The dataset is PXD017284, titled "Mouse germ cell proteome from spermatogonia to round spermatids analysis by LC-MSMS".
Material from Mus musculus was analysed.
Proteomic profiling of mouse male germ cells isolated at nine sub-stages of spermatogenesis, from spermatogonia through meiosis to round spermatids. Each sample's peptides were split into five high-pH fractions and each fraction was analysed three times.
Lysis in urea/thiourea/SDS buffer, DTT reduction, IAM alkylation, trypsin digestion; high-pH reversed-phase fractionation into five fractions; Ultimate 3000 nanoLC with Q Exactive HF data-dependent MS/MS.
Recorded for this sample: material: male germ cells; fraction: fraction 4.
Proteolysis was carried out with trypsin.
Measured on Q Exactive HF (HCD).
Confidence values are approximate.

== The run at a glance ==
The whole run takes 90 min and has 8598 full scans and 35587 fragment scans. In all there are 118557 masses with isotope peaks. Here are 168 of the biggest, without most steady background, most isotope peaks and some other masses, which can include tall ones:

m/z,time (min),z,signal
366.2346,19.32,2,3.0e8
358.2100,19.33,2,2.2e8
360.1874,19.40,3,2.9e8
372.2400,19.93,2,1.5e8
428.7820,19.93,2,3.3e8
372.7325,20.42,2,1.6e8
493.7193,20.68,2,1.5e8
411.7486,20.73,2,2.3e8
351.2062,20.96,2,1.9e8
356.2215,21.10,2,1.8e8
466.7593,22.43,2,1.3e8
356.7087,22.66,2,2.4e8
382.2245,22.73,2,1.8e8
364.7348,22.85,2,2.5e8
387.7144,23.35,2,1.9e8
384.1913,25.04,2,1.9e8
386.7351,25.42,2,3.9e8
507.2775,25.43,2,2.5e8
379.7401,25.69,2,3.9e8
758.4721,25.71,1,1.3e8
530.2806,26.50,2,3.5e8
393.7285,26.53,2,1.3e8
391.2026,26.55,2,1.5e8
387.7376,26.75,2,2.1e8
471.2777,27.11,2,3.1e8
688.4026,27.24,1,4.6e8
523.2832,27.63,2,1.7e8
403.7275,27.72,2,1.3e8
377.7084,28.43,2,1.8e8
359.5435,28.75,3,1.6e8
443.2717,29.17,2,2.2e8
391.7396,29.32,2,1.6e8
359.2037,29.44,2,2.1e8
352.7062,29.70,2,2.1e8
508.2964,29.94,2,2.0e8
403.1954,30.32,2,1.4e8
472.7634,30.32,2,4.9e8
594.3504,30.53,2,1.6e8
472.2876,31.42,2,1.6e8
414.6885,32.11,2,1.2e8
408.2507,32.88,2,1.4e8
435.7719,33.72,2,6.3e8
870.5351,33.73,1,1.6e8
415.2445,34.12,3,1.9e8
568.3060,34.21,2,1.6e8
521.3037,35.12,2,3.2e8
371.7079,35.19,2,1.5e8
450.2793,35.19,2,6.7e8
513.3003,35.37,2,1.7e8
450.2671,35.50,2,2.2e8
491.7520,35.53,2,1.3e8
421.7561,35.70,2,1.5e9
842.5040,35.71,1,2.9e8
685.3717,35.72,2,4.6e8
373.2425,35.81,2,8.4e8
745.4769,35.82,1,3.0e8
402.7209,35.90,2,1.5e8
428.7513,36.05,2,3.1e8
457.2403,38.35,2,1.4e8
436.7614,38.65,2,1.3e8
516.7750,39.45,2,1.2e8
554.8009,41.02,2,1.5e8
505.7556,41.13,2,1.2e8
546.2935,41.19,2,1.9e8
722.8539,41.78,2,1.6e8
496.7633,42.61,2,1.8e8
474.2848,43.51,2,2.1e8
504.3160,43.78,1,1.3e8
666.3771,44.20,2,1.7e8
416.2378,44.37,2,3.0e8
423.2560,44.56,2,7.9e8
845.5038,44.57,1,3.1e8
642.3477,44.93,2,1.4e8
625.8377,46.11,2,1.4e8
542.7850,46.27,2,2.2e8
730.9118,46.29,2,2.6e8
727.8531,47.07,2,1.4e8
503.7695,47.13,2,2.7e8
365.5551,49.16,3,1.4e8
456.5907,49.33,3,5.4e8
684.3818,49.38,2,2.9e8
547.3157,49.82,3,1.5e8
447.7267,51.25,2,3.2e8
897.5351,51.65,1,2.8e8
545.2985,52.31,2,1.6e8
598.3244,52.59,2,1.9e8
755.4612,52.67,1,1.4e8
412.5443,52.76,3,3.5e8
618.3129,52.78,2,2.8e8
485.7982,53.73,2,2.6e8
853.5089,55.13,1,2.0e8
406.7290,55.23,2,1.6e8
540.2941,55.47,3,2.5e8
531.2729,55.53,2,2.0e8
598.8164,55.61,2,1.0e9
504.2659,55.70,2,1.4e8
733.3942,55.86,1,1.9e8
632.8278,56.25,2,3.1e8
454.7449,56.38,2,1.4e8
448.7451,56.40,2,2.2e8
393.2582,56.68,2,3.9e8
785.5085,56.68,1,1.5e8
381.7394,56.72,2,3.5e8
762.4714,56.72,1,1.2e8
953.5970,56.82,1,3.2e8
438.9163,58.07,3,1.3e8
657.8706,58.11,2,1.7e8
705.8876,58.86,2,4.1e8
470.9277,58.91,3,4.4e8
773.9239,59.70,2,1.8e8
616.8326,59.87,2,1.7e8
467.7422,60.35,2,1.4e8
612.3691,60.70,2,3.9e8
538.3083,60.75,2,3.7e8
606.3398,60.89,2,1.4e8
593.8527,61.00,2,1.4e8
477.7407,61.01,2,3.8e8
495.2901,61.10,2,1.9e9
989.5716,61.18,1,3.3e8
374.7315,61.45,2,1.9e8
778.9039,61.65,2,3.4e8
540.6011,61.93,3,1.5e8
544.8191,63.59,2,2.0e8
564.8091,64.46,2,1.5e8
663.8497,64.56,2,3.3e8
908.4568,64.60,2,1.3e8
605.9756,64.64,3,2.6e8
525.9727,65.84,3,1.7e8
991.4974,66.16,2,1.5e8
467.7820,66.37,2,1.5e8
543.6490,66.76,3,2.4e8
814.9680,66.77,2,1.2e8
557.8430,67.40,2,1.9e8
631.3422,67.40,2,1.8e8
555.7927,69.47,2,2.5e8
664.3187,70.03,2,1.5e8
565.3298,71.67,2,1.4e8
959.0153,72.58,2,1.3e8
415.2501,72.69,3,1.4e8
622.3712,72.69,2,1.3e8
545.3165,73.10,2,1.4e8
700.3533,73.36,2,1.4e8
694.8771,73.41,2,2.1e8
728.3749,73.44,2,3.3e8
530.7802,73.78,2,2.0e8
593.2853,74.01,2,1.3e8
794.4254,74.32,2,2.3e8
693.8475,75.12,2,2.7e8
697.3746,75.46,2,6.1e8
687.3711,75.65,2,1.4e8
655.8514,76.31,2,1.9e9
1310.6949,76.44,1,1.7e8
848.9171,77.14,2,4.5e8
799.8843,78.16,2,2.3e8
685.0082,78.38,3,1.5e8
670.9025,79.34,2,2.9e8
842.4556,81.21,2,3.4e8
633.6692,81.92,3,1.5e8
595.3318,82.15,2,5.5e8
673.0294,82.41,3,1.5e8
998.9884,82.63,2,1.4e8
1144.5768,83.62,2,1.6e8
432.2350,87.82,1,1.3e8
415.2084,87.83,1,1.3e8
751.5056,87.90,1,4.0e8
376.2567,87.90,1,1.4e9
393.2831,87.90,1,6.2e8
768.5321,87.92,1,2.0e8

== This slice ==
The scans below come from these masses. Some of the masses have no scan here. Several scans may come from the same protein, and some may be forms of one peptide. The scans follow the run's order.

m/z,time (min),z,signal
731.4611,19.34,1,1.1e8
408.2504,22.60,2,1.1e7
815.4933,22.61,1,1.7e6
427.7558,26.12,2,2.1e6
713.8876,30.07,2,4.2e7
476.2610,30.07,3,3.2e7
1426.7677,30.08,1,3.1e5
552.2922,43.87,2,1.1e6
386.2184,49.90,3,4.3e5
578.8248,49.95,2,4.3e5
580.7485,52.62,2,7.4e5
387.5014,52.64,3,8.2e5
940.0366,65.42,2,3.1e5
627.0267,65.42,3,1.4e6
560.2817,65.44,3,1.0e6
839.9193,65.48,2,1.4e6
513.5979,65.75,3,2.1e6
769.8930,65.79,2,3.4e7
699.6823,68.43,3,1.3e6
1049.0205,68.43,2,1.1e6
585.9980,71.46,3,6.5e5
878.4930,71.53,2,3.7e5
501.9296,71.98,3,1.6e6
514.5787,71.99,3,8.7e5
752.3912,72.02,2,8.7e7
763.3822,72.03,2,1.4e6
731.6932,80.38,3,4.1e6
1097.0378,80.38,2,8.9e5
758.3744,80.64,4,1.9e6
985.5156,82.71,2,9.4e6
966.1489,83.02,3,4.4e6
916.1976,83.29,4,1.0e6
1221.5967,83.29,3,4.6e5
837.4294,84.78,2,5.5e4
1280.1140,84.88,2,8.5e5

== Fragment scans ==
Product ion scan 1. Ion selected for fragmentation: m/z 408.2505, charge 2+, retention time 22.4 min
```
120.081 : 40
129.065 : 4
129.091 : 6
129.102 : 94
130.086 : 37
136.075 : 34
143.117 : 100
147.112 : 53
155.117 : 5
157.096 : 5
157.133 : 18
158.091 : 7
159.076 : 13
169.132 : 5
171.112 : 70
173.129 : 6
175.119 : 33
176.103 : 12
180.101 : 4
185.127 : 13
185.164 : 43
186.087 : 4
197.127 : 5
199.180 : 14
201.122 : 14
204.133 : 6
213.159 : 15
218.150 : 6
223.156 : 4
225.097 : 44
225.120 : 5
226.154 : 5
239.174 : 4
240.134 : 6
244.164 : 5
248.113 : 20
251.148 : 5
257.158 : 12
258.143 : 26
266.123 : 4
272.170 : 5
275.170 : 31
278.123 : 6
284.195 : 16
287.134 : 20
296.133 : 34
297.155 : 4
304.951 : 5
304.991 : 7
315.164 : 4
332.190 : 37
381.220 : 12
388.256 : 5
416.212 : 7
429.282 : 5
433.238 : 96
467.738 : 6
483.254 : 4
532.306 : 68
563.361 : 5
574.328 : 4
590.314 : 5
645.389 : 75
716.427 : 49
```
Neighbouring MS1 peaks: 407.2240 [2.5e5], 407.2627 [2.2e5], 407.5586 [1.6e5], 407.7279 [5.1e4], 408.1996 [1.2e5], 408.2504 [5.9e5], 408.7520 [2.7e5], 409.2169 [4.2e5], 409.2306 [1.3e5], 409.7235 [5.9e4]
Putative peptide: VALVTGQK, confident, 99%
Ion assignments:
129.102,y1-H2O
130.086,y1-NH3
143.117,a2
147.112,y1
157.133,int(AL-CO)
158.091,int(GQ-CO)
159.076,int(TG)
171.112,b2
173.129,int(VT-CO)
185.127,int(AL)
185.164,int(LV-CO)
186.087,int(GQ)
201.122,int(VT)
213.159,int(LV)
257.158,y2-H2O
258.143,y2-NH3
275.170,y2
284.195,b3
287.134,int(TGQ)
315.164,y3-NH3
332.190,y3
416.212,y4-NH3
433.238,y4
532.306,y5
645.389,y6
716.427,y7

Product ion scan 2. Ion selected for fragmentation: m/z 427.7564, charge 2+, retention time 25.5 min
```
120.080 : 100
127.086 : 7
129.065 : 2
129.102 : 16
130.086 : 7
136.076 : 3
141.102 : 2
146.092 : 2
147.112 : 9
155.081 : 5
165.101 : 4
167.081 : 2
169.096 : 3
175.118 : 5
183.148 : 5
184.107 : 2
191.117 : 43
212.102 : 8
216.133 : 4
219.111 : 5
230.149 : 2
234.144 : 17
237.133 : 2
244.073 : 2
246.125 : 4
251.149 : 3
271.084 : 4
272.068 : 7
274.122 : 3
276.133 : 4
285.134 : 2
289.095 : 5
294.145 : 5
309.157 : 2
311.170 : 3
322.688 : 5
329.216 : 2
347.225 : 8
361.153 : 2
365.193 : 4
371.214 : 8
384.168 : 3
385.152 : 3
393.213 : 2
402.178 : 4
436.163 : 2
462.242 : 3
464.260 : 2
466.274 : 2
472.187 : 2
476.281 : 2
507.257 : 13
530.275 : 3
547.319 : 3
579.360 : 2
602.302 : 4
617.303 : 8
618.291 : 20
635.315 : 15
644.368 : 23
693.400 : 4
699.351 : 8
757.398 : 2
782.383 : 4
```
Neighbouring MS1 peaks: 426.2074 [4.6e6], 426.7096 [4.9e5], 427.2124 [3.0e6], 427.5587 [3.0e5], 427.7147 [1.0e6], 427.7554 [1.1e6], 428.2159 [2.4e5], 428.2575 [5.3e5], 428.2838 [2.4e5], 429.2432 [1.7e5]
Putative peptide: IPPASTLR, probable, 90%
Ion assignments:
175.118,y1
183.148,a2
322.688,y6^2+
371.214,y7^2+
476.281,y4
547.319,y5
644.368,y6
Likely interfering peptide: AFQC[Carbamidomethyl]LSK (2+), giving y1 147.112, b2 219.111, y2 234.144, y3 347.225, y4 507.257, y5 635.315, y6 782.383

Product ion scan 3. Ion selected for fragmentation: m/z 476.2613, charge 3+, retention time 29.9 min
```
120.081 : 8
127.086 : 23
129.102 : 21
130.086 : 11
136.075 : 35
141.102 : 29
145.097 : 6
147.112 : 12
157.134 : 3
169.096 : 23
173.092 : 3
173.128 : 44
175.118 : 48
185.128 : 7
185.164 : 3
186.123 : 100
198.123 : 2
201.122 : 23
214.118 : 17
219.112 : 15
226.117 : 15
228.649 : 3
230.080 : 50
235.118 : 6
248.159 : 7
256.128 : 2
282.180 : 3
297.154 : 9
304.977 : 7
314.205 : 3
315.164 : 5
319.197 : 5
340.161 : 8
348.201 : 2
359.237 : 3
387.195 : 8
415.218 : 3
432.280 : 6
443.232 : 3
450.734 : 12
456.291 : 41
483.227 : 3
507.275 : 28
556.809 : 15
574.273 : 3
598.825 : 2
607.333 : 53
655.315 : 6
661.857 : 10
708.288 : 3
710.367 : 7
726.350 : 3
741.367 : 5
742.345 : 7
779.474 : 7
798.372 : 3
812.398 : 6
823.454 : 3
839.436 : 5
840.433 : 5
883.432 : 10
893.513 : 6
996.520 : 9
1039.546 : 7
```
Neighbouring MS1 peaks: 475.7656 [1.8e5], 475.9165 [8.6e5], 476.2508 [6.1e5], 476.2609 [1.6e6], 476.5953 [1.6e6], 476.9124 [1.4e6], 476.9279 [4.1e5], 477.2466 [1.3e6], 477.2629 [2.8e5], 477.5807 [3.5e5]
Putative peptide: NVTVLAATNRPDR, confident, 99%
Ion assignments:
175.118,y1
186.123,a2
214.118,b2
297.154,b3-H2O
314.205,int(TVL)
315.164,b3
387.195,y3
415.218,y7^2+
443.232,int(ATNR)
450.734,y8^2+
483.227,int(NRPD)
507.275,y9^2+
556.809,y10^2+
598.825,y11-NH3^2+
607.333,y11^2+
741.367,y6-NH3
812.398,y7-NH3
883.432,y8-NH3
996.520,y9-NH3
Likely interfering peptide: YM[Oxidation]PQNPHIIATK (3+), giving y1 147.112, y2 248.159, y3 319.197, y4 432.280, y7 779.474, y8 893.513

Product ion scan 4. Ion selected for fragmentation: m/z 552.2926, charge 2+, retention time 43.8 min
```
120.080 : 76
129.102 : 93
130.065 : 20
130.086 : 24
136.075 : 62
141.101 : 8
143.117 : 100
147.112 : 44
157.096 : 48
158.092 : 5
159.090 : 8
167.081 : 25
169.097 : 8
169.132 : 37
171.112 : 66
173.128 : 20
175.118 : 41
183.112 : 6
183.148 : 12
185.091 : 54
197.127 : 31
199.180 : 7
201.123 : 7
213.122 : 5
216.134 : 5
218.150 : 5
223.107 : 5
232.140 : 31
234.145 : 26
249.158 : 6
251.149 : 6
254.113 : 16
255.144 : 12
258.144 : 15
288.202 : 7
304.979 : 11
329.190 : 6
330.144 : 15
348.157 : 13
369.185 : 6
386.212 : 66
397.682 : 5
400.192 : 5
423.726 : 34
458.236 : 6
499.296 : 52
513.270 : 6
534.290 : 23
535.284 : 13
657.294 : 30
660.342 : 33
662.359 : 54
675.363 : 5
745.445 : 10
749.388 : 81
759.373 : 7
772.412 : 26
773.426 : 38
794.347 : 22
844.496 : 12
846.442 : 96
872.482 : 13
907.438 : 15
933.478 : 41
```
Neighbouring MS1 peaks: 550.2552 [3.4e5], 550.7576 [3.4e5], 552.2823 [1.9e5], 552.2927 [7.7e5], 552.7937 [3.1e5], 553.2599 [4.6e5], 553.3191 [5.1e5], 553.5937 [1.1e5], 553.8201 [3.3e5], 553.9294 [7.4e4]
Putative peptide: GLSPSYLGGPR, confident, 99%
Ion assignments:
136.075,immonium Y
143.117,a2
157.096,int(SP-CO)
158.092,y1-NH3
167.081,int(SP-H2O)
171.112,b2
173.128,int(LS-CO)
175.118,y1
183.112,int(LS-H2O)
185.091,int(SP)
201.123,int(LS)
255.144,y2-NH3
258.144,b3
329.190,y3
369.185,y4-NH3
386.212,y4
423.726,y8^2+
458.236,y9-H2O^2+
499.296,y5
662.359,y6
749.388,y7
846.442,y8
933.478,y9

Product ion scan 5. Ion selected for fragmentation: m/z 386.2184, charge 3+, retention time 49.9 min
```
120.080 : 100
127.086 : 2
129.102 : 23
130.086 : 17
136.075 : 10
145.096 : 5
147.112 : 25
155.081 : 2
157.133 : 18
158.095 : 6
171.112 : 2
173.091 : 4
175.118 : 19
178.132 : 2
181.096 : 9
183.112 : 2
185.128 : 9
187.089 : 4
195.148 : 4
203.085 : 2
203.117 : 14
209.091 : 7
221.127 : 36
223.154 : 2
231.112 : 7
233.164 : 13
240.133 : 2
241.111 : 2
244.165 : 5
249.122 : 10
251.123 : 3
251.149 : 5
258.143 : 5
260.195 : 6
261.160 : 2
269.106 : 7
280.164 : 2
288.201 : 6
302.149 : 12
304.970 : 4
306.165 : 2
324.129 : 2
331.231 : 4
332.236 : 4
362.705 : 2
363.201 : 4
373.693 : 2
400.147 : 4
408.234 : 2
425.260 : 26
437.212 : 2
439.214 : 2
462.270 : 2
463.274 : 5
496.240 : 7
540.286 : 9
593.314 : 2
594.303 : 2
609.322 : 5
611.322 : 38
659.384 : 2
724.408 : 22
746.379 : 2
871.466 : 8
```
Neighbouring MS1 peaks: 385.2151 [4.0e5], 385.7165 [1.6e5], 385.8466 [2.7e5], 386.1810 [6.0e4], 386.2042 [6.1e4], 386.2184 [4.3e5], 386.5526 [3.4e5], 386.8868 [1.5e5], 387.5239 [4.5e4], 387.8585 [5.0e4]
Putative peptide: IATFIADHIR, confident, 99%
Ion assignments:
120.080,immonium F
145.096,int(AT-CO)
155.081,int(AT-H2O)
157.133,a2
173.091,int(AT)
175.118,y1
185.128,b2
221.127,int(TF-CO)
223.154,int(HI-CO)
231.112,int(TF-H2O)
233.164,int(FI-CO)
249.122,int(TF)
251.149,int(HI)
261.160,int(FI)
288.201,y2
306.165,y5^2+
324.129,int(ADH)
362.705,y6^2+
408.234,y3-NH3
425.260,y3
437.212,int(IADH)
540.286,y4
593.314,y5-H2O
611.322,y5
724.408,y6
871.466,y7

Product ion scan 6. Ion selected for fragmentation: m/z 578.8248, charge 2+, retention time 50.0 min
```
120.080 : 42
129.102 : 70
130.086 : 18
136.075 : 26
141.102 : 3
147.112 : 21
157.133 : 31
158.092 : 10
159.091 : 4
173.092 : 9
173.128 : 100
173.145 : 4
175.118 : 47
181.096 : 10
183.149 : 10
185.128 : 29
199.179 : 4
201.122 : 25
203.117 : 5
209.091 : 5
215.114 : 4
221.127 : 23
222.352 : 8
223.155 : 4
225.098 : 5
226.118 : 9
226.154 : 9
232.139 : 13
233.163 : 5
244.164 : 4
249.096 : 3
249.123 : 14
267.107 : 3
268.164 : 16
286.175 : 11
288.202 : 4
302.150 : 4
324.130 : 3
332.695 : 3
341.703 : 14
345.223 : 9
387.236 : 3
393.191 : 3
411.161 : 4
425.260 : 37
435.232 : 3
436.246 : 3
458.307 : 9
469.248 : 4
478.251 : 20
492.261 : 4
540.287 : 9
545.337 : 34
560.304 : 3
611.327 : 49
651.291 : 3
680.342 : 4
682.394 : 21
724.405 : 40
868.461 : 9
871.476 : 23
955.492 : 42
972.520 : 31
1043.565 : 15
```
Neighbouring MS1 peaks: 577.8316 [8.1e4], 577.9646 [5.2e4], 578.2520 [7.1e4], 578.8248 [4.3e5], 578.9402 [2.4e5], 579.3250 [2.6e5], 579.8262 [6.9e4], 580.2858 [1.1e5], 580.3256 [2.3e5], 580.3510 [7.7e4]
The same neutral mass as scan 5, in a different charge state and at about the same time. Recurring here: that scan's b2, y1, y2, y3, y4, y5, y6 and y7.
Putative peptide: IATFIADHIR, confident, 99%
Ion assignments:
120.080,immonium F
157.133,a2
158.092,y1-NH3
173.092,int(AT)
175.118,y1
185.128,b2
221.127,int(TF-CO)
249.123,int(TF)
268.164,b3-H2O
286.175,b3
288.202,y2
324.130,int(ADH)
425.260,y3
435.232,b8^2+
436.246,y7^2+
478.251,y8-NH3^2+
540.287,y4
611.327,y5
724.405,y6
871.476,y7
955.492,y8-NH3
972.520,y8
1043.565,y9

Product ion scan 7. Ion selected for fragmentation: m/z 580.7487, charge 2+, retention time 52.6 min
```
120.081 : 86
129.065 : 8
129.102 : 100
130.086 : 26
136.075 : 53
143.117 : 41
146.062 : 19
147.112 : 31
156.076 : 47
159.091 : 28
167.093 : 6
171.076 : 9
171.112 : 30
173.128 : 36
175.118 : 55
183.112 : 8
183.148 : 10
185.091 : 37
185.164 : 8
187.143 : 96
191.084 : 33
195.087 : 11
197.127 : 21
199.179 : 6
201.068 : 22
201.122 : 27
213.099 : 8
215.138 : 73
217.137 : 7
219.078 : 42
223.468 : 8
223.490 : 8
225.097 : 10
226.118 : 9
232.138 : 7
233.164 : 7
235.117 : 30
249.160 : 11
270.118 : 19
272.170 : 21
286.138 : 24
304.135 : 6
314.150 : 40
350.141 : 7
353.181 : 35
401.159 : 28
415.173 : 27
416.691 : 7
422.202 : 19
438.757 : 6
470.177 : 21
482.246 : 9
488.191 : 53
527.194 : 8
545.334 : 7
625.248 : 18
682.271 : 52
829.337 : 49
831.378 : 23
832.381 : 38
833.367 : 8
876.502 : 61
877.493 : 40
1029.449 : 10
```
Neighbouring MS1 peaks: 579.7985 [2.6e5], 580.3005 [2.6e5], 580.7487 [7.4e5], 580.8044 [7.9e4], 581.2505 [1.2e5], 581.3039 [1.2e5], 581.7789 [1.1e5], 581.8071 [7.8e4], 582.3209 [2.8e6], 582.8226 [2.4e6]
Putative peptide: MSIFGHSMGGH, confident, 99%
Ion assignments:
120.081,immonium F
156.076,y1
191.084,a2
195.087,y2-H2O
201.068,b2-H2O
213.099,y2
219.078,b2
270.118,y3
314.150,b3-H2O
401.159,y4
415.173,y8^2+
470.177,y5-H2O
488.191,y5
625.248,y6
682.271,y7
829.337,y8
1029.449,y10

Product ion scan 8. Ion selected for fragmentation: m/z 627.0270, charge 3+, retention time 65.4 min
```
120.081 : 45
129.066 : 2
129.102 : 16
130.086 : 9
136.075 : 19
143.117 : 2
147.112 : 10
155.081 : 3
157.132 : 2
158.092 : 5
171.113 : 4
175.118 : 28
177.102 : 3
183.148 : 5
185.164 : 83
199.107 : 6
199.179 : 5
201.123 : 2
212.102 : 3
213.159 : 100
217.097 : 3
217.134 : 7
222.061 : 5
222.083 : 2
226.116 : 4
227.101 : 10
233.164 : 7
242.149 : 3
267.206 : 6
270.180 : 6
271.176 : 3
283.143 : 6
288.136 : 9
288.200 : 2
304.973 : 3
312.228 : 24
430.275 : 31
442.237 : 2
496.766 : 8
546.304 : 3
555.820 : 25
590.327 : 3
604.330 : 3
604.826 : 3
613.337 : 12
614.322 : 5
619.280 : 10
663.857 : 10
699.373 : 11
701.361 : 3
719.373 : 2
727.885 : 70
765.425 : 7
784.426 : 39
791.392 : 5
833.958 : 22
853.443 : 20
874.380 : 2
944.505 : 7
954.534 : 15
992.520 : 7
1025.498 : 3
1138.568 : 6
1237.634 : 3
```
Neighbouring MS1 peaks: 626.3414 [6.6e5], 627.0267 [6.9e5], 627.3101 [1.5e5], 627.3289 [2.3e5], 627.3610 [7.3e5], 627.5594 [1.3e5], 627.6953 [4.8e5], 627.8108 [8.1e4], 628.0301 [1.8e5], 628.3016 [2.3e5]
Putative peptide: VLVLGATN[Deamidated]RPQALDAALR, confident, 99%
Ion assignments:
129.066,int(GA)
143.117,int(LG-CO)
158.092,y1-NH3
171.113,int(LG)
175.118,y1
185.164,a2
213.159,b2
226.116,int(PQ)
242.149,int(LGA)
270.180,int(VLG)
271.176,y2-NH3
288.200,y2
312.228,b3
430.275,y4
555.820,y10^2+
604.330,y11-H2O^2+
604.826,y11-NH3^2+
613.337,y11^2+
663.857,y12^2+
699.373,y13^2+
719.373,y14-NH3^2+
727.885,y14^2+
784.426,y15^2+
833.958,y16^2+
954.534,y9

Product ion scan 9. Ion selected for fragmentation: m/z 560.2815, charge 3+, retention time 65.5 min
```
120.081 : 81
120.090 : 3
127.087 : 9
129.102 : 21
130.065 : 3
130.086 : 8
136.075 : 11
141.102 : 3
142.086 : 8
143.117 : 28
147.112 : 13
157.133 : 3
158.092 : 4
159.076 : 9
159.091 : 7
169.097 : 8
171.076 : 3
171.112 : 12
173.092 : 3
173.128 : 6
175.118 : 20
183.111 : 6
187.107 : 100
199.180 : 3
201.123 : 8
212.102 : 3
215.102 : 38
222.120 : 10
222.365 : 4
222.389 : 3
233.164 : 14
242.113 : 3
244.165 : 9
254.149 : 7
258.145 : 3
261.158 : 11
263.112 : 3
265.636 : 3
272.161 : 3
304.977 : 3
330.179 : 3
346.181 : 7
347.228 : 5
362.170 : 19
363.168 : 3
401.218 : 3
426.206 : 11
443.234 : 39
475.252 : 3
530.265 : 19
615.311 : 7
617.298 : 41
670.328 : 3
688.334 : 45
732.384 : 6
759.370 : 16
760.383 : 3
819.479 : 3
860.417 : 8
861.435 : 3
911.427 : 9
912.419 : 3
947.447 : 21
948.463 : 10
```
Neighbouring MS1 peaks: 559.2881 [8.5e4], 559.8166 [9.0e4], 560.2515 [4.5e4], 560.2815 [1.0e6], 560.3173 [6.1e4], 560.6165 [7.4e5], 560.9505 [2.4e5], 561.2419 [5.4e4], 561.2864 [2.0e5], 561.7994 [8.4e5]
Putative peptide: DVFLSAVSTAASSPGNR, confident, 99%
Ion assignments:
120.081,immonium F
143.117,int(AV-CO)
158.092,y1-NH3
159.076,int(SA)
171.112,int(AV)
173.092,int(TA)
173.128,int(LS-CO)
175.118,y1
183.111,int(LS-H2O)
187.107,a2
201.123,int(LS)
215.102,b2
222.120,y4^2+
233.164,int(FL-CO)
242.113,int(SPG)
254.149,int(LSA-H2O)
258.145,int(SAV)
261.158,int(FL)
265.636,y5^2+
272.161,int(LSA)
346.181,y3
362.170,b3
426.206,y4-NH3
443.234,y4
475.252,b4
530.265,y5
615.311,b6-H2O
617.298,y6
670.328,y7-H2O
688.334,y7
732.384,b7
759.370,y8
860.417,y9
947.447,y10

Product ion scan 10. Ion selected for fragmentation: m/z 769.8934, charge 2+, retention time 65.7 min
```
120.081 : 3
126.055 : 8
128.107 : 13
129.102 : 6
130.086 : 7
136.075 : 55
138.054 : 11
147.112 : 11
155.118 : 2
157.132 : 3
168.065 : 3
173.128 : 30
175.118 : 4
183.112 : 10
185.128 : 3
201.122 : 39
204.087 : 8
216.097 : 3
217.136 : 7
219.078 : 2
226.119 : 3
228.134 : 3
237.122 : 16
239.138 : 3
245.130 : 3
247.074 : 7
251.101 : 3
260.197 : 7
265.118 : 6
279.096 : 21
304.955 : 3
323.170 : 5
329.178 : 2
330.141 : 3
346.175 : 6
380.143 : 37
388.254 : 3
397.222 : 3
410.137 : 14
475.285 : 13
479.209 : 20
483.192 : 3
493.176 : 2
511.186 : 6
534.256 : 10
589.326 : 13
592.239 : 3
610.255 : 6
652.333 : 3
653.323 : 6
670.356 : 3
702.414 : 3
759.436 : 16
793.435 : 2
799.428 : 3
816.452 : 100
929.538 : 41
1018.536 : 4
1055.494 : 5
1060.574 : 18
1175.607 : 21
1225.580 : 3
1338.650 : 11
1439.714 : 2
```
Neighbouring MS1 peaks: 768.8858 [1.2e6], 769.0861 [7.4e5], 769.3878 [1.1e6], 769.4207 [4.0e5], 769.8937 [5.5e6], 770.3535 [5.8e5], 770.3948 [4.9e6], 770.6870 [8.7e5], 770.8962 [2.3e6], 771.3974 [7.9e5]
Putative peptide: VTYDMIGGLNSQLK, confident, 99%
Ion assignments:
129.102,y1-H2O
130.086,y1-NH3
136.075,immonium Y
147.112,y1
173.128,a2
183.112,b2-H2O
201.122,b2
216.097,int(SQ)
217.136,int(MI-CO)
219.078,int(DM-CO)
228.134,int(LN)
237.122,int(TY-CO)
245.130,int(MI)
247.074,int(DM)
251.101,int(YD-CO)
260.197,y2
265.118,int(TY)
279.096,int(YD)
329.178,int(SQL)
330.141,int(NSQ)
346.175,b3-H2O
380.143,int(TYD)
388.254,y3
410.137,int(YDM)
475.285,y4
479.209,b4
511.186,int(TYDM)
589.326,y5
592.239,b5-H2O
610.255,b5
702.414,y6
759.436,y7
799.428,y8-NH3
816.452,y8
929.538,y9
1060.574,y10
1175.607,y11
1338.650,y12
1439.714,y13

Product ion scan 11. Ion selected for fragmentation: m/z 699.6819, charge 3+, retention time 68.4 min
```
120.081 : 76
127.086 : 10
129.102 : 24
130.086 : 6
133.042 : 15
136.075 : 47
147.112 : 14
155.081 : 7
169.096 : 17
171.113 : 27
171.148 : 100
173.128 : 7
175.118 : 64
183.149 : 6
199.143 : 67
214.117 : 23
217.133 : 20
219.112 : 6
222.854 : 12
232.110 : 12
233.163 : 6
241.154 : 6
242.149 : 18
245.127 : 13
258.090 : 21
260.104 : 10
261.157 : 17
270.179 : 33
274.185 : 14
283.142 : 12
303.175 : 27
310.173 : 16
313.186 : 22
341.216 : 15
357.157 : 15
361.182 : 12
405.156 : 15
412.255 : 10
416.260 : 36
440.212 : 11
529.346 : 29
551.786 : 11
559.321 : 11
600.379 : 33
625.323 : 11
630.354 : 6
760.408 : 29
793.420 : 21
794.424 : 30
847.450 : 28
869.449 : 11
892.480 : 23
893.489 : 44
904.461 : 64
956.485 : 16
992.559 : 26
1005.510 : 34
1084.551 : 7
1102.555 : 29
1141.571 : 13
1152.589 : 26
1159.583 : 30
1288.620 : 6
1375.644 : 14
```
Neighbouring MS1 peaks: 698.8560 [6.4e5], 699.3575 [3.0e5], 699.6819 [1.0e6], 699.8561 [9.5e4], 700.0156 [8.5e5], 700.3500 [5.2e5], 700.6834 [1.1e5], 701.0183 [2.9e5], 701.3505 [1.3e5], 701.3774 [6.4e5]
Putative peptide: VVAAAFYSEGPTGSC[Carbamidomethyl]ALLQR, confident, 99%
Ion assignments:
120.081,immonium F
127.086,int(GP-CO)
133.042,immonium C(cam)
136.075,immonium Y
155.081,int(GP)
171.113,int(VA)
171.148,a2
175.118,y1
199.143,b2
214.117,int(AAA)
219.112,int(AF)
242.149,int(LQ)
270.179,b3
303.175,y2
313.186,int(VAAA)
341.216,b4
361.182,int(AAAF)
412.255,b5
416.260,y3
529.346,y4
551.786,y10^2+
559.321,b6
600.379,y5
760.408,y6
847.450,y7
904.461,y8
1005.510,y9
1084.551,y10-H2O
1102.555,y10
1141.571,y11-H2O
1159.583,y11
1288.620,y12
1375.644,y13

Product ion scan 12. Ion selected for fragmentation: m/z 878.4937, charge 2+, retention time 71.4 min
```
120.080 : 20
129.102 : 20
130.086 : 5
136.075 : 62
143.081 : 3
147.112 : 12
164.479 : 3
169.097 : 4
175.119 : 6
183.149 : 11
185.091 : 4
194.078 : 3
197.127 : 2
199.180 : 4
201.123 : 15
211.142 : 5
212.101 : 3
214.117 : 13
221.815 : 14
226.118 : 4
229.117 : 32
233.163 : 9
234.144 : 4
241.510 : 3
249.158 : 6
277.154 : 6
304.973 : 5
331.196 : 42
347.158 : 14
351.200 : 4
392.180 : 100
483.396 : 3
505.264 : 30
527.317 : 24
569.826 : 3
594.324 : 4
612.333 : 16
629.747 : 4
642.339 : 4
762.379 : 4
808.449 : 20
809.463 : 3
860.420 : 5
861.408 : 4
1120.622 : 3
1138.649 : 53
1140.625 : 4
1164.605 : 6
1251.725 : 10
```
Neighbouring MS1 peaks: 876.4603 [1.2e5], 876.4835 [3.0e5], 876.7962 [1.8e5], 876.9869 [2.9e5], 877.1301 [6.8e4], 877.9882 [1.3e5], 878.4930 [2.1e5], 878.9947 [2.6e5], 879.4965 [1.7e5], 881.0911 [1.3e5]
Putative peptide: DLYLIPLSAKDPVPSK, confident, 99%
Ion assignments:
129.102,y1-H2O
130.086,y1-NH3
136.075,immonium Y
147.112,y1
183.149,int(IP-CO)
185.091,int(PS)
197.127,int(PV)
201.123,a2
211.142,int(IP)
229.117,b2
234.144,y2
249.158,int(LY-CO)
277.154,int(LY)
331.196,y3
392.180,b3
505.264,b4
527.317,y5
569.826,y11^2+
612.333,int(PLSAKD)
642.339,y6
1120.622,y11-H2O
1138.649,y11
1251.725,y12

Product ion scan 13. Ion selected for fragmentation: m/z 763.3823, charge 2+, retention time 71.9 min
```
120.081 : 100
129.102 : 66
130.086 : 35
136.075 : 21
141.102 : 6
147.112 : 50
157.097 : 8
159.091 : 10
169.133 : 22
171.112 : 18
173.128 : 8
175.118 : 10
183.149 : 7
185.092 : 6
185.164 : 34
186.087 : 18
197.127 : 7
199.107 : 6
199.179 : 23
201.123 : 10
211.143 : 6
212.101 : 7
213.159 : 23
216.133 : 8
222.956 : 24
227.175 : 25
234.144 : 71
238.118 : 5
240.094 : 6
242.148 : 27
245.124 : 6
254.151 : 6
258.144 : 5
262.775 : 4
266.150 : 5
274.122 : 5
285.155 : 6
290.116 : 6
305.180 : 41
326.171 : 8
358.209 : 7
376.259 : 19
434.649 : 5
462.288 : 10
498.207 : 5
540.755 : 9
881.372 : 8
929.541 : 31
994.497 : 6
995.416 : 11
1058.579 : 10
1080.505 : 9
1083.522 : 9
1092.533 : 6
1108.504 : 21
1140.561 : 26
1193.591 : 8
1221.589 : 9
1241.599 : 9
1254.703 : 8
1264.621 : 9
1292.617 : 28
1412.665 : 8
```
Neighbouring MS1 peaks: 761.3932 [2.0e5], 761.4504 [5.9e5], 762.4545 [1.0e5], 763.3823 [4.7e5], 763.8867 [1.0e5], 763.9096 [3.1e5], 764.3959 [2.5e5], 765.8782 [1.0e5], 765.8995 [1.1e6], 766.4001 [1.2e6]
Putative peptide: IGNTGGMLDNILASK with a sodium ion in place of a proton (+21.982 Da); the site is not settled, probable, 90%
Ion assignments:
129.102,y1-H2O
130.086,y1-NH3
147.112,y1
171.112,b2
216.133,y2-H2O
234.144,y2
285.155,b3
305.180,y3
881.372,b9
995.416,b10
1080.505,a11
1108.504,b11
1140.561,y11
1193.591,a12
1221.589,b12
1241.599,y12
1264.621,a13
1292.617,b13
1412.665,y14

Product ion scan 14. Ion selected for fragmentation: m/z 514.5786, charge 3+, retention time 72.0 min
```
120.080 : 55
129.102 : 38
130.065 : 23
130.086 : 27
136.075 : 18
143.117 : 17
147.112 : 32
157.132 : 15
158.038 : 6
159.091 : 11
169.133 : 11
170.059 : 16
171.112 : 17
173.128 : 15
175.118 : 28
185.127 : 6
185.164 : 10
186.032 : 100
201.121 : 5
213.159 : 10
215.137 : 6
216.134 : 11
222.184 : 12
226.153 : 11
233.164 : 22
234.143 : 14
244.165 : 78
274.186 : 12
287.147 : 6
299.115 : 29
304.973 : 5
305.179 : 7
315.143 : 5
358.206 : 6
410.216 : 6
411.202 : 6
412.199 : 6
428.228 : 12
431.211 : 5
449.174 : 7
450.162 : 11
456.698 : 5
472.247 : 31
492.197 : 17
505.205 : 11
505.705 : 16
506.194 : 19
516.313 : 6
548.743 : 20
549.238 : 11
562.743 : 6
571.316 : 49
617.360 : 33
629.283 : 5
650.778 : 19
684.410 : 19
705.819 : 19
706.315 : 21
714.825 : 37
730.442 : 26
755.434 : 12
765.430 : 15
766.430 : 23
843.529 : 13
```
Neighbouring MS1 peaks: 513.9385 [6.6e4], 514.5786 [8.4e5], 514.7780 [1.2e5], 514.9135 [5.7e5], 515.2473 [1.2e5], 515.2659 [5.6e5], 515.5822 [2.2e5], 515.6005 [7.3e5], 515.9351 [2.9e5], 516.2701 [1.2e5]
Putative peptide: IGNTGGMLDNILASK plus a calcium ion in place of two protons (+37.947 Da), site not determined, possible, 40%; or another sequence or form, possible, 60%
Ion assignments:
129.102,y1-H2O
130.086,y1-NH3
143.117,a2
147.112,y1
171.112,b2
201.121,y4-NH3^2+
216.134,y2-H2O
234.143,y2
305.179,y3
705.819,y14-H2O^2+
706.315,y14-NH3^2+
714.825,y14^2+

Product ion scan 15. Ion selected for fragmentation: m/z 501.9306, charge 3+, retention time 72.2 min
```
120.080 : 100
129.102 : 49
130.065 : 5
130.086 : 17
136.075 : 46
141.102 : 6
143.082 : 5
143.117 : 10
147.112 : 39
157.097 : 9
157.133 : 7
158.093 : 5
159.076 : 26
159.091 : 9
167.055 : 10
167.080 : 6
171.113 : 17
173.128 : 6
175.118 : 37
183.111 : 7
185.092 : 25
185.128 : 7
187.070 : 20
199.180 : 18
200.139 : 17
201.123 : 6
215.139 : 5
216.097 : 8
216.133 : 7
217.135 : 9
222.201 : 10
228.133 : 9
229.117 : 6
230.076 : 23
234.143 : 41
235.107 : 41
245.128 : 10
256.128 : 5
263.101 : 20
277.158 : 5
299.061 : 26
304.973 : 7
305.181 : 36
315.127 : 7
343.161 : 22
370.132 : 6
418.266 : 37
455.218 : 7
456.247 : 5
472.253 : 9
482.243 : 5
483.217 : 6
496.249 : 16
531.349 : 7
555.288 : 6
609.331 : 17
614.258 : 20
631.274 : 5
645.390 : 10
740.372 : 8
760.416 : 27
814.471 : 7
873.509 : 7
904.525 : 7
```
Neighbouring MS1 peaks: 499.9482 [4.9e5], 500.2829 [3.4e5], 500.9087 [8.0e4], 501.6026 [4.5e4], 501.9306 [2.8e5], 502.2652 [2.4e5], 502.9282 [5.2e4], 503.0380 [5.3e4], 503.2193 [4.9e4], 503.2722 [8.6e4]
Compared with scan 13, the neutral mass is about 21.98 Da lighter. Shared peaks include that scan's b2, y1, y2 and y3.
Putative peptide: IGNTGGMLDNILASK, confident, 99%
Ion assignments:
129.102,y1-H2O
130.086,y1-NH3
143.117,a2
147.112,y1
171.113,b2
201.123,y4-NH3^2+
216.097,int(TGG)
216.133,y2-H2O
234.143,y2
305.181,y3
343.161,int(LDN)
418.266,y4
456.247,int(LDNI)
483.217,b6-NH3
496.249,precursor-NH3^3+
531.349,y5
614.258,b7-NH3
645.390,y6
760.416,y7
873.509,y8

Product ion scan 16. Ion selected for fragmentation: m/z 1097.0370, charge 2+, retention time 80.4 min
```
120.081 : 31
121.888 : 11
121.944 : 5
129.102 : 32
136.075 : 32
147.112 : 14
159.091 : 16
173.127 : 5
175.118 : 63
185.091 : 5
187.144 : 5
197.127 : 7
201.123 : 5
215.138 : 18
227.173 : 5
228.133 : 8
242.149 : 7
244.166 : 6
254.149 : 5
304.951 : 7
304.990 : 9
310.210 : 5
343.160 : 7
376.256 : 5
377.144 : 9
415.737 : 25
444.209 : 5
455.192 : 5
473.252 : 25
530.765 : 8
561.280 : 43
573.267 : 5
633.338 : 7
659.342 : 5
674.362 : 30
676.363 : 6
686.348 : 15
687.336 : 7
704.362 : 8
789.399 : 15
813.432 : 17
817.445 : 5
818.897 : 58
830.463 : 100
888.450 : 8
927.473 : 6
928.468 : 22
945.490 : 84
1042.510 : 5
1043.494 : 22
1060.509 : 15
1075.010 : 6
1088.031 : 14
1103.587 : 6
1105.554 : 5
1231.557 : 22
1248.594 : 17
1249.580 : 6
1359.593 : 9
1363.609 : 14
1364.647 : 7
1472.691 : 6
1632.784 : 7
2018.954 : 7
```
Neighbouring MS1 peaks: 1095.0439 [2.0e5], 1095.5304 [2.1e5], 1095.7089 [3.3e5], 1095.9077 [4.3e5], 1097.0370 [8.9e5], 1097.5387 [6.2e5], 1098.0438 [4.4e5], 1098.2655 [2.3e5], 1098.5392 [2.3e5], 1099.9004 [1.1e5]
Putative peptide: ITLNDFLQGMN[Deamidated]DIRPSAMR, confident, 99%
Ion assignments:
120.081,immonium F
175.118,y1
185.091,int(PS)
187.144,a2
197.127,b2-H2O
215.138,b2
228.133,int(LN)
242.149,int(LQ)
310.210,b3-H2O
343.160,int(LND)
377.144,int(NDF)
444.209,int(TLND)
530.765,y9^2+
561.280,y5
676.363,a6
686.348,b6-H2O
687.336,b6-NH3
704.362,b6
813.432,y7-NH3
817.445,b7
818.897,y14^2+
830.463,y7
927.473,y8-H2O
928.468,b8-NH3
945.490,b8
1042.510,y9-H2O
1043.494,y9-NH3
1060.509,y9
1088.031,precursor-H2O^2+
1231.557,b11-NH3
1248.594,b11
1359.593,y12-NH3
1363.609,b12
1472.691,y13-NH3
1632.784,b14
2018.954,b18

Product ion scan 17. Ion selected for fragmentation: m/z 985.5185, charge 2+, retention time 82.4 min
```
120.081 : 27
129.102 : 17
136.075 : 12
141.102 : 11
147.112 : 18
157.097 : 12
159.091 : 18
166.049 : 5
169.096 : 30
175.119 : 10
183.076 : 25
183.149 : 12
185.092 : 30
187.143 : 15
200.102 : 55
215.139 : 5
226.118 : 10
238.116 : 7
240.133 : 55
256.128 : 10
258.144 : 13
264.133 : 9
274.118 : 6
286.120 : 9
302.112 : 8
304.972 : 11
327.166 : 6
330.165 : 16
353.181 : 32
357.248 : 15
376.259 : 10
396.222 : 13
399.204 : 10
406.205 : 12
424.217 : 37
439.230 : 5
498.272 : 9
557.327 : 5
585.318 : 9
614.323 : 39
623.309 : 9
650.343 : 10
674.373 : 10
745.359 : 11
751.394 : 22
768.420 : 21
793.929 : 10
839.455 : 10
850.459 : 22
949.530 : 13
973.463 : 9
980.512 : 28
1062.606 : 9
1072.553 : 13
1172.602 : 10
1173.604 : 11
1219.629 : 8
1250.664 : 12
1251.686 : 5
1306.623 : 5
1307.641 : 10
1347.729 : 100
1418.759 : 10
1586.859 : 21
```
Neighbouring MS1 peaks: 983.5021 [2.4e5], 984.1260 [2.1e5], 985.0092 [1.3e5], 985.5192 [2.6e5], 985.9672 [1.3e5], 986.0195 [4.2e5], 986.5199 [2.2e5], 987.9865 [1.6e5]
Putative peptide: AQPSPAAPGMLVVTNFLEK, confident, 99%
Ion assignments:
120.081,immonium F
129.102,y1-H2O
147.112,y1
183.076,b2-NH3
200.102,b2
226.118,int(APG)
238.116,int(SPA-H2O)
240.133,int(PAA)
256.128,int(SPA)
258.144,y2-H2O
286.120,int(PGM)
327.166,int(SPAA)
353.181,int(PSPA)
399.204,int(PGML)
424.217,int(PSPAA)
498.272,int(PGMLV)
623.309,b7
650.343,y5
674.373,y12^2+
751.394,y6
793.929,y15^2+
850.459,y7
949.530,y8
1062.606,y9
1219.629,b13
1250.664,y11
1347.729,y12
1418.759,y13
1586.859,y15

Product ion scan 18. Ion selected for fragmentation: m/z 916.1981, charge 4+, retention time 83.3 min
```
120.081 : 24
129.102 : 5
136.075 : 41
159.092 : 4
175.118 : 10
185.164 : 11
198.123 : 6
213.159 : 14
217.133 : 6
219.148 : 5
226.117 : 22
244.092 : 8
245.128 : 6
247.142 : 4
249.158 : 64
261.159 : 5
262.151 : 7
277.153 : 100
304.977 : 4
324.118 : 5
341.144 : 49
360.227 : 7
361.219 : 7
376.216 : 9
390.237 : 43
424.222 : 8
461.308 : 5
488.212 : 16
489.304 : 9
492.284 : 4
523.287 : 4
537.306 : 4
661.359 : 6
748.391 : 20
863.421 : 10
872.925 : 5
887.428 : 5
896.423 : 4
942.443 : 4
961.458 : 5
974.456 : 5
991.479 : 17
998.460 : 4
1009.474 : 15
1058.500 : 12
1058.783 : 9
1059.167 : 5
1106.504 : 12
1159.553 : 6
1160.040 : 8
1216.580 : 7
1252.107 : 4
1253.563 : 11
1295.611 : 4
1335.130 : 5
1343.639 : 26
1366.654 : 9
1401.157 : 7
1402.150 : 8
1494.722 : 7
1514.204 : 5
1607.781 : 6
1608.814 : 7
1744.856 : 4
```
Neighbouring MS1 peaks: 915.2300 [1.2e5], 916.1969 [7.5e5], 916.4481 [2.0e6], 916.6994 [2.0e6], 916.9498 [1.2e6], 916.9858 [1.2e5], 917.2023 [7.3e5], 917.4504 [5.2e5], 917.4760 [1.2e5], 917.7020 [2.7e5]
Putative peptide: LYLVFPQDPSALSDSFHHLQLFDQDSSNVVSR, confident, 99%
Ion assignments:
120.081,immonium F
136.075,immonium Y
175.118,y1
185.164,int(LV-CO)
198.123,int(PQ-CO)
213.159,int(LV)
219.148,int(VF-CO)
226.117,int(PQ)
244.092,int(QD)
245.128,y2-NH3
247.142,int(VF)
249.158,a2
261.159,int(LF)
262.151,y2
277.153,b2
341.144,int(PQD)
360.227,int(LVF)
361.219,y3
390.237,b3
461.308,a4
488.212,int(FPQD)
489.304,b4
523.287,int(YLVF)
661.359,y6
748.391,y7
863.421,y8
872.925,y15^2+
974.456,y9-NH3
991.479,y9
1009.474,y27^3+
1058.500,y18^2+
1106.504,y10
1159.553,y20^2+
1253.563,y11
1335.130,y24-NH3^2+
1343.639,y24^2+
1366.654,y12
1401.157,y25^2+
1494.722,y13
1607.781,y14
1744.856,y15

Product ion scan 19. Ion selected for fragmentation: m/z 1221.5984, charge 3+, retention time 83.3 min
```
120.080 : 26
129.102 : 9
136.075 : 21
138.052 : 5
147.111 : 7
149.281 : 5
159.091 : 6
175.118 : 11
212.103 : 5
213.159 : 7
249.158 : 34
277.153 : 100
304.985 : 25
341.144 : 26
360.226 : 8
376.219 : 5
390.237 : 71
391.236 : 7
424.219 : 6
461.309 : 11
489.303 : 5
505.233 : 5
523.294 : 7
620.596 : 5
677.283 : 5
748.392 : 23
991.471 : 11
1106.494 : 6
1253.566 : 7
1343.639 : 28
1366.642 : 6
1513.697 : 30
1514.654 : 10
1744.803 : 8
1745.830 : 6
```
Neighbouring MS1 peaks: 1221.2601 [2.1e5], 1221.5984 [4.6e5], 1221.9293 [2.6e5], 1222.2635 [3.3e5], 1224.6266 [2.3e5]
Putative peptide: LYLVFPQDPSALSDSFHHLQLFDQDSSNVVSR at M+1, probable, 90%
Ion assignments:
120.080,immonium F
136.075,immonium Y
175.118,y1
213.159,int(LV)
249.158,a2
277.153,b2
341.144,int(PQD)
360.226,int(LVF)
376.219,int(YLV)
390.237,b3
461.309,a4
489.303,b4
748.392,y7
991.471,y9
1106.494,y10
1253.566,y11
1343.639,y24^2+
1366.642,y12
1513.697,y27^2+

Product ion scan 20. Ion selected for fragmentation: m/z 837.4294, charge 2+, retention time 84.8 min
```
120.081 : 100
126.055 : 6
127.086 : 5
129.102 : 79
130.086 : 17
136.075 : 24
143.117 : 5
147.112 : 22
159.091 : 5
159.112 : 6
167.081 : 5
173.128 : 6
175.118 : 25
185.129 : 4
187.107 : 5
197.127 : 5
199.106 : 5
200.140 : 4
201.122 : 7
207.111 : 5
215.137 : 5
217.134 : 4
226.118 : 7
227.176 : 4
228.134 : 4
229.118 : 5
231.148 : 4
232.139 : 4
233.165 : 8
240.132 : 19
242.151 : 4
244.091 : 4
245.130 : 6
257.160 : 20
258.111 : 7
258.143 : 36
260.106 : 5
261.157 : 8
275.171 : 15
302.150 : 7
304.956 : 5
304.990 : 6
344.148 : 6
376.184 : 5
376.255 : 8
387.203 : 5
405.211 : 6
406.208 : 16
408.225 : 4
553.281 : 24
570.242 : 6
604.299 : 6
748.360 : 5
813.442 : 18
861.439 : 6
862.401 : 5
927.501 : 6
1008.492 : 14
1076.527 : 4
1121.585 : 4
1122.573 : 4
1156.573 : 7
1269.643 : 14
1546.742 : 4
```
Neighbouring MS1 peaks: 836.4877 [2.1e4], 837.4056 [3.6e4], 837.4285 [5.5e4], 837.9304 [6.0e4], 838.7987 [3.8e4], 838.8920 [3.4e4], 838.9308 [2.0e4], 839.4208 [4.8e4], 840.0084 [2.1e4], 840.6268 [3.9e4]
Putative peptide: KEFLDDLFIFMQK, confident, 99%
Ion assignments:
120.081,immonium F
129.102,y1-H2O
130.086,y1-NH3
147.112,y1
201.122,int(LD-CO)
229.118,int(LD)
233.165,int(FL-CO)
240.132,b2-H2O
257.160,y2-H2O
258.143,b2
260.106,int(MQ)
261.157,int(FL)
275.171,y2
376.184,int(FLD)
387.203,b3-H2O
405.211,b3
406.208,y3
408.225,int(FIF)
553.281,y4
748.360,b6
813.442,y6
861.439,b7
1008.492,b8
1121.585,b9
1156.573,y9
1269.643,y10

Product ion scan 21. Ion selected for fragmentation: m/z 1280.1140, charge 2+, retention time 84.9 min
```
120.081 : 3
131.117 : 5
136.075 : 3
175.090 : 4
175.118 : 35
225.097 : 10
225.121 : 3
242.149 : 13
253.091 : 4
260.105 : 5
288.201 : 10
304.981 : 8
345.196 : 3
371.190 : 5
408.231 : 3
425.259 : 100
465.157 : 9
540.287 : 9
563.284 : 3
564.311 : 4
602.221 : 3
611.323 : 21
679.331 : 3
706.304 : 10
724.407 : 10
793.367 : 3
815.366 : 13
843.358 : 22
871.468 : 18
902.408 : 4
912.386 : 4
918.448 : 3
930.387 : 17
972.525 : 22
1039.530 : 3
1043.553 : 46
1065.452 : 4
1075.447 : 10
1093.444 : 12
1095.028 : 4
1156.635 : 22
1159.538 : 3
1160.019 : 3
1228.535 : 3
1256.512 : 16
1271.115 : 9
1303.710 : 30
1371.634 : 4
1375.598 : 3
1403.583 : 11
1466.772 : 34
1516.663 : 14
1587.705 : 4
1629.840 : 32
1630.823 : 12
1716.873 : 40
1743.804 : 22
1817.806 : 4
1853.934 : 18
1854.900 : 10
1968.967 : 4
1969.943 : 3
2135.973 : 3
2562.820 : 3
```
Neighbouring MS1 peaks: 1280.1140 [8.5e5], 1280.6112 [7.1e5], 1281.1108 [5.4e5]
Compared with scan 6, the neutral mass is about 1402.58 Da heavier. Shared peaks include that scan's y2, y3, y4, y5, y6, y7, y8 and y9. Shifted by that mass: scan 6's b2 to 1587.705 (b13 here).
Putative peptide: LQEGYDHSYYFIATFIADHIR, confident, 99%
Ion assignments:
120.081,immonium F
136.075,immonium Y
175.118,y1
225.097,int(HS)
225.121,b2-NH3
242.149,b2
253.091,int(DH)
288.201,y2
371.190,b3
408.231,y3-NH3
425.259,y3
465.157,int(EGYD)
540.287,y4
611.323,y5
706.304,b6
724.407,y6
815.366,a7
843.358,b7
871.468,y7
912.386,b8-H2O
918.448,y15-H2O^2+
930.387,b8
972.525,y8
1043.553,y9
1065.452,a9
1075.447,b9-H2O
1093.444,b9
1095.028,y18^2+
1156.635,y10
1159.538,y19^2+
1256.512,b10
1271.115,precursor-H2O^2+
1303.710,y11
1403.583,b11
1466.772,y12
1516.663,b12
1587.705,b13
1629.840,y13
1716.873,y14
1817.806,b15-H2O
1853.934,y15
1968.967,y16

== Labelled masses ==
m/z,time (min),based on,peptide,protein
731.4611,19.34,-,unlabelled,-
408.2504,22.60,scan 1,VALVTGQK,Ddx51
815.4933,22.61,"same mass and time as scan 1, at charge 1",VALVTGQK,Ddx51
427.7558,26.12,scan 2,IPPASTLR,Arid3b
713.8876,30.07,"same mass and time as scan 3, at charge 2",NVTVLAATNRPDR,Afg2a
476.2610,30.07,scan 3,NVTVLAATNRPDR,Afg2a
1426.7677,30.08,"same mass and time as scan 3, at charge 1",NVTVLAATNRPDR,Afg2a
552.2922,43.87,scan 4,GLSPSYLGGPR,Dido1
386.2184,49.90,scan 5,IATFIADHIR,Esd
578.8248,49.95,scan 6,IATFIADHIR,Esd
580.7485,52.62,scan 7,MSIFGHSMGGH,Esd
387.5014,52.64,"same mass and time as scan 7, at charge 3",MSIFGHSMGGH,Esd
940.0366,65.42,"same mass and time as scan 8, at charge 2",VLVLGATN[Deamidated]RPQALDAALR,Afg2a
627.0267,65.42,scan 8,VLVLGATN[Deamidated]RPQALDAALR,Afg2a
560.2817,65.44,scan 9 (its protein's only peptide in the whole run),DVFLSAVSTAASSPGNR,Tdrd7 (rests on one peptide)
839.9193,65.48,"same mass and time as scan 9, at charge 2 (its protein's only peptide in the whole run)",DVFLSAVSTAASSPGNR,Tdrd7 (rests on one peptide)
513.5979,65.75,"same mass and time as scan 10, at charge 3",VTYDMIGGLNSQLK,Afg2a
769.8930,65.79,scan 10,VTYDMIGGLNSQLK,Afg2a
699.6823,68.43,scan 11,VVAAAFYSEGPTGSC[Carbamidomethyl]ALLQR,Ddx51
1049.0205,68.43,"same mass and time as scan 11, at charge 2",VVAAAFYSEGPTGSC[Carbamidomethyl]ALLQR,Ddx51
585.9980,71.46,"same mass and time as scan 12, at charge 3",DLYLIPLSAKDPVPSK,Dido1
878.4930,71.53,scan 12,DLYLIPLSAKDPVPSK,Dido1
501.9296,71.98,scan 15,IGNTGGMLDNILASK,Acly
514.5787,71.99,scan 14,"IGNTGGMLDNILASK, carrying a calcium ion in place of two protons (+37.947 Da) at an undetermined site (only a guess)","Acly, if the peptide is right"
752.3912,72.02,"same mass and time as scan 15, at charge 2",IGNTGGMLDNILASK,Acly
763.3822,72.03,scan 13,IGNTGGMLDNILASK with a sodium ion in place of a proton (+21.982 Da); the site is not settled,Acly
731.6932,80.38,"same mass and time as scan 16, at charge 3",ITLNDFLQGMN[Deamidated]DIRPSAMR,Afg2a
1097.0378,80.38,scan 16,ITLNDFLQGMN[Deamidated]DIRPSAMR,Afg2a
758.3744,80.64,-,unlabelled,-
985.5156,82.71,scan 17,AQPSPAAPGMLVVTNFLEK,Afg2a
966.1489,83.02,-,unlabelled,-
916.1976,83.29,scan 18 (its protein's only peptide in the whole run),LYLVFPQDPSALSDSFHHLQLFDQDSSNVVSR,Tbc1d17 (rests on one peptide)
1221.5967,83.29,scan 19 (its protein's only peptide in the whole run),LYLVFPQDPSALSDSFHHLQLFDQDSSNVVSR at M+1,Tbc1d17 (rests on one peptide)
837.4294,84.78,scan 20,KEFLDDLFIFMQK,Arid3b
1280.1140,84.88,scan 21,LQEGYDHSYYFIATFIADHIR,Esd

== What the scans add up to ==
- Scans 1 and 11: 2 peptides of ATP-dependent RNA helicase DDX51 (Ddx51, Q6P9R1). These scans cover residues 284-291 and 360-379 of its 639 residues.
- Scans 2 and 20: 2 peptides of AT-rich interactive domain-containing protein 3B (Arid3b, Q9Z1N7). These scans cover residues 217-229 and 389-396 of its 568 residues.
- Scans 3, 8, 10, 16 and 17: 5 peptides of ATPase family gene 2 protein homolog A (Afg2a, Q3UMC0). These scans cover residues 35-53, 350-363, 493-510, 597-615 and 765-777 of its 893 residues.
- Scans 4 and 12: 2 peptides of Death-inducer obliterator 1 (Dido1, Q8C9B9). These scans cover residues 1153-1168 and 1838-1848 of its 2256 residues.
- Scans 5, 6, 7 and 21: 3 peptides of S-formylglutathione hydrolase (Esd, Q9R0P3). These scans cover residues 143-153 and 254-274 of its 282 residues.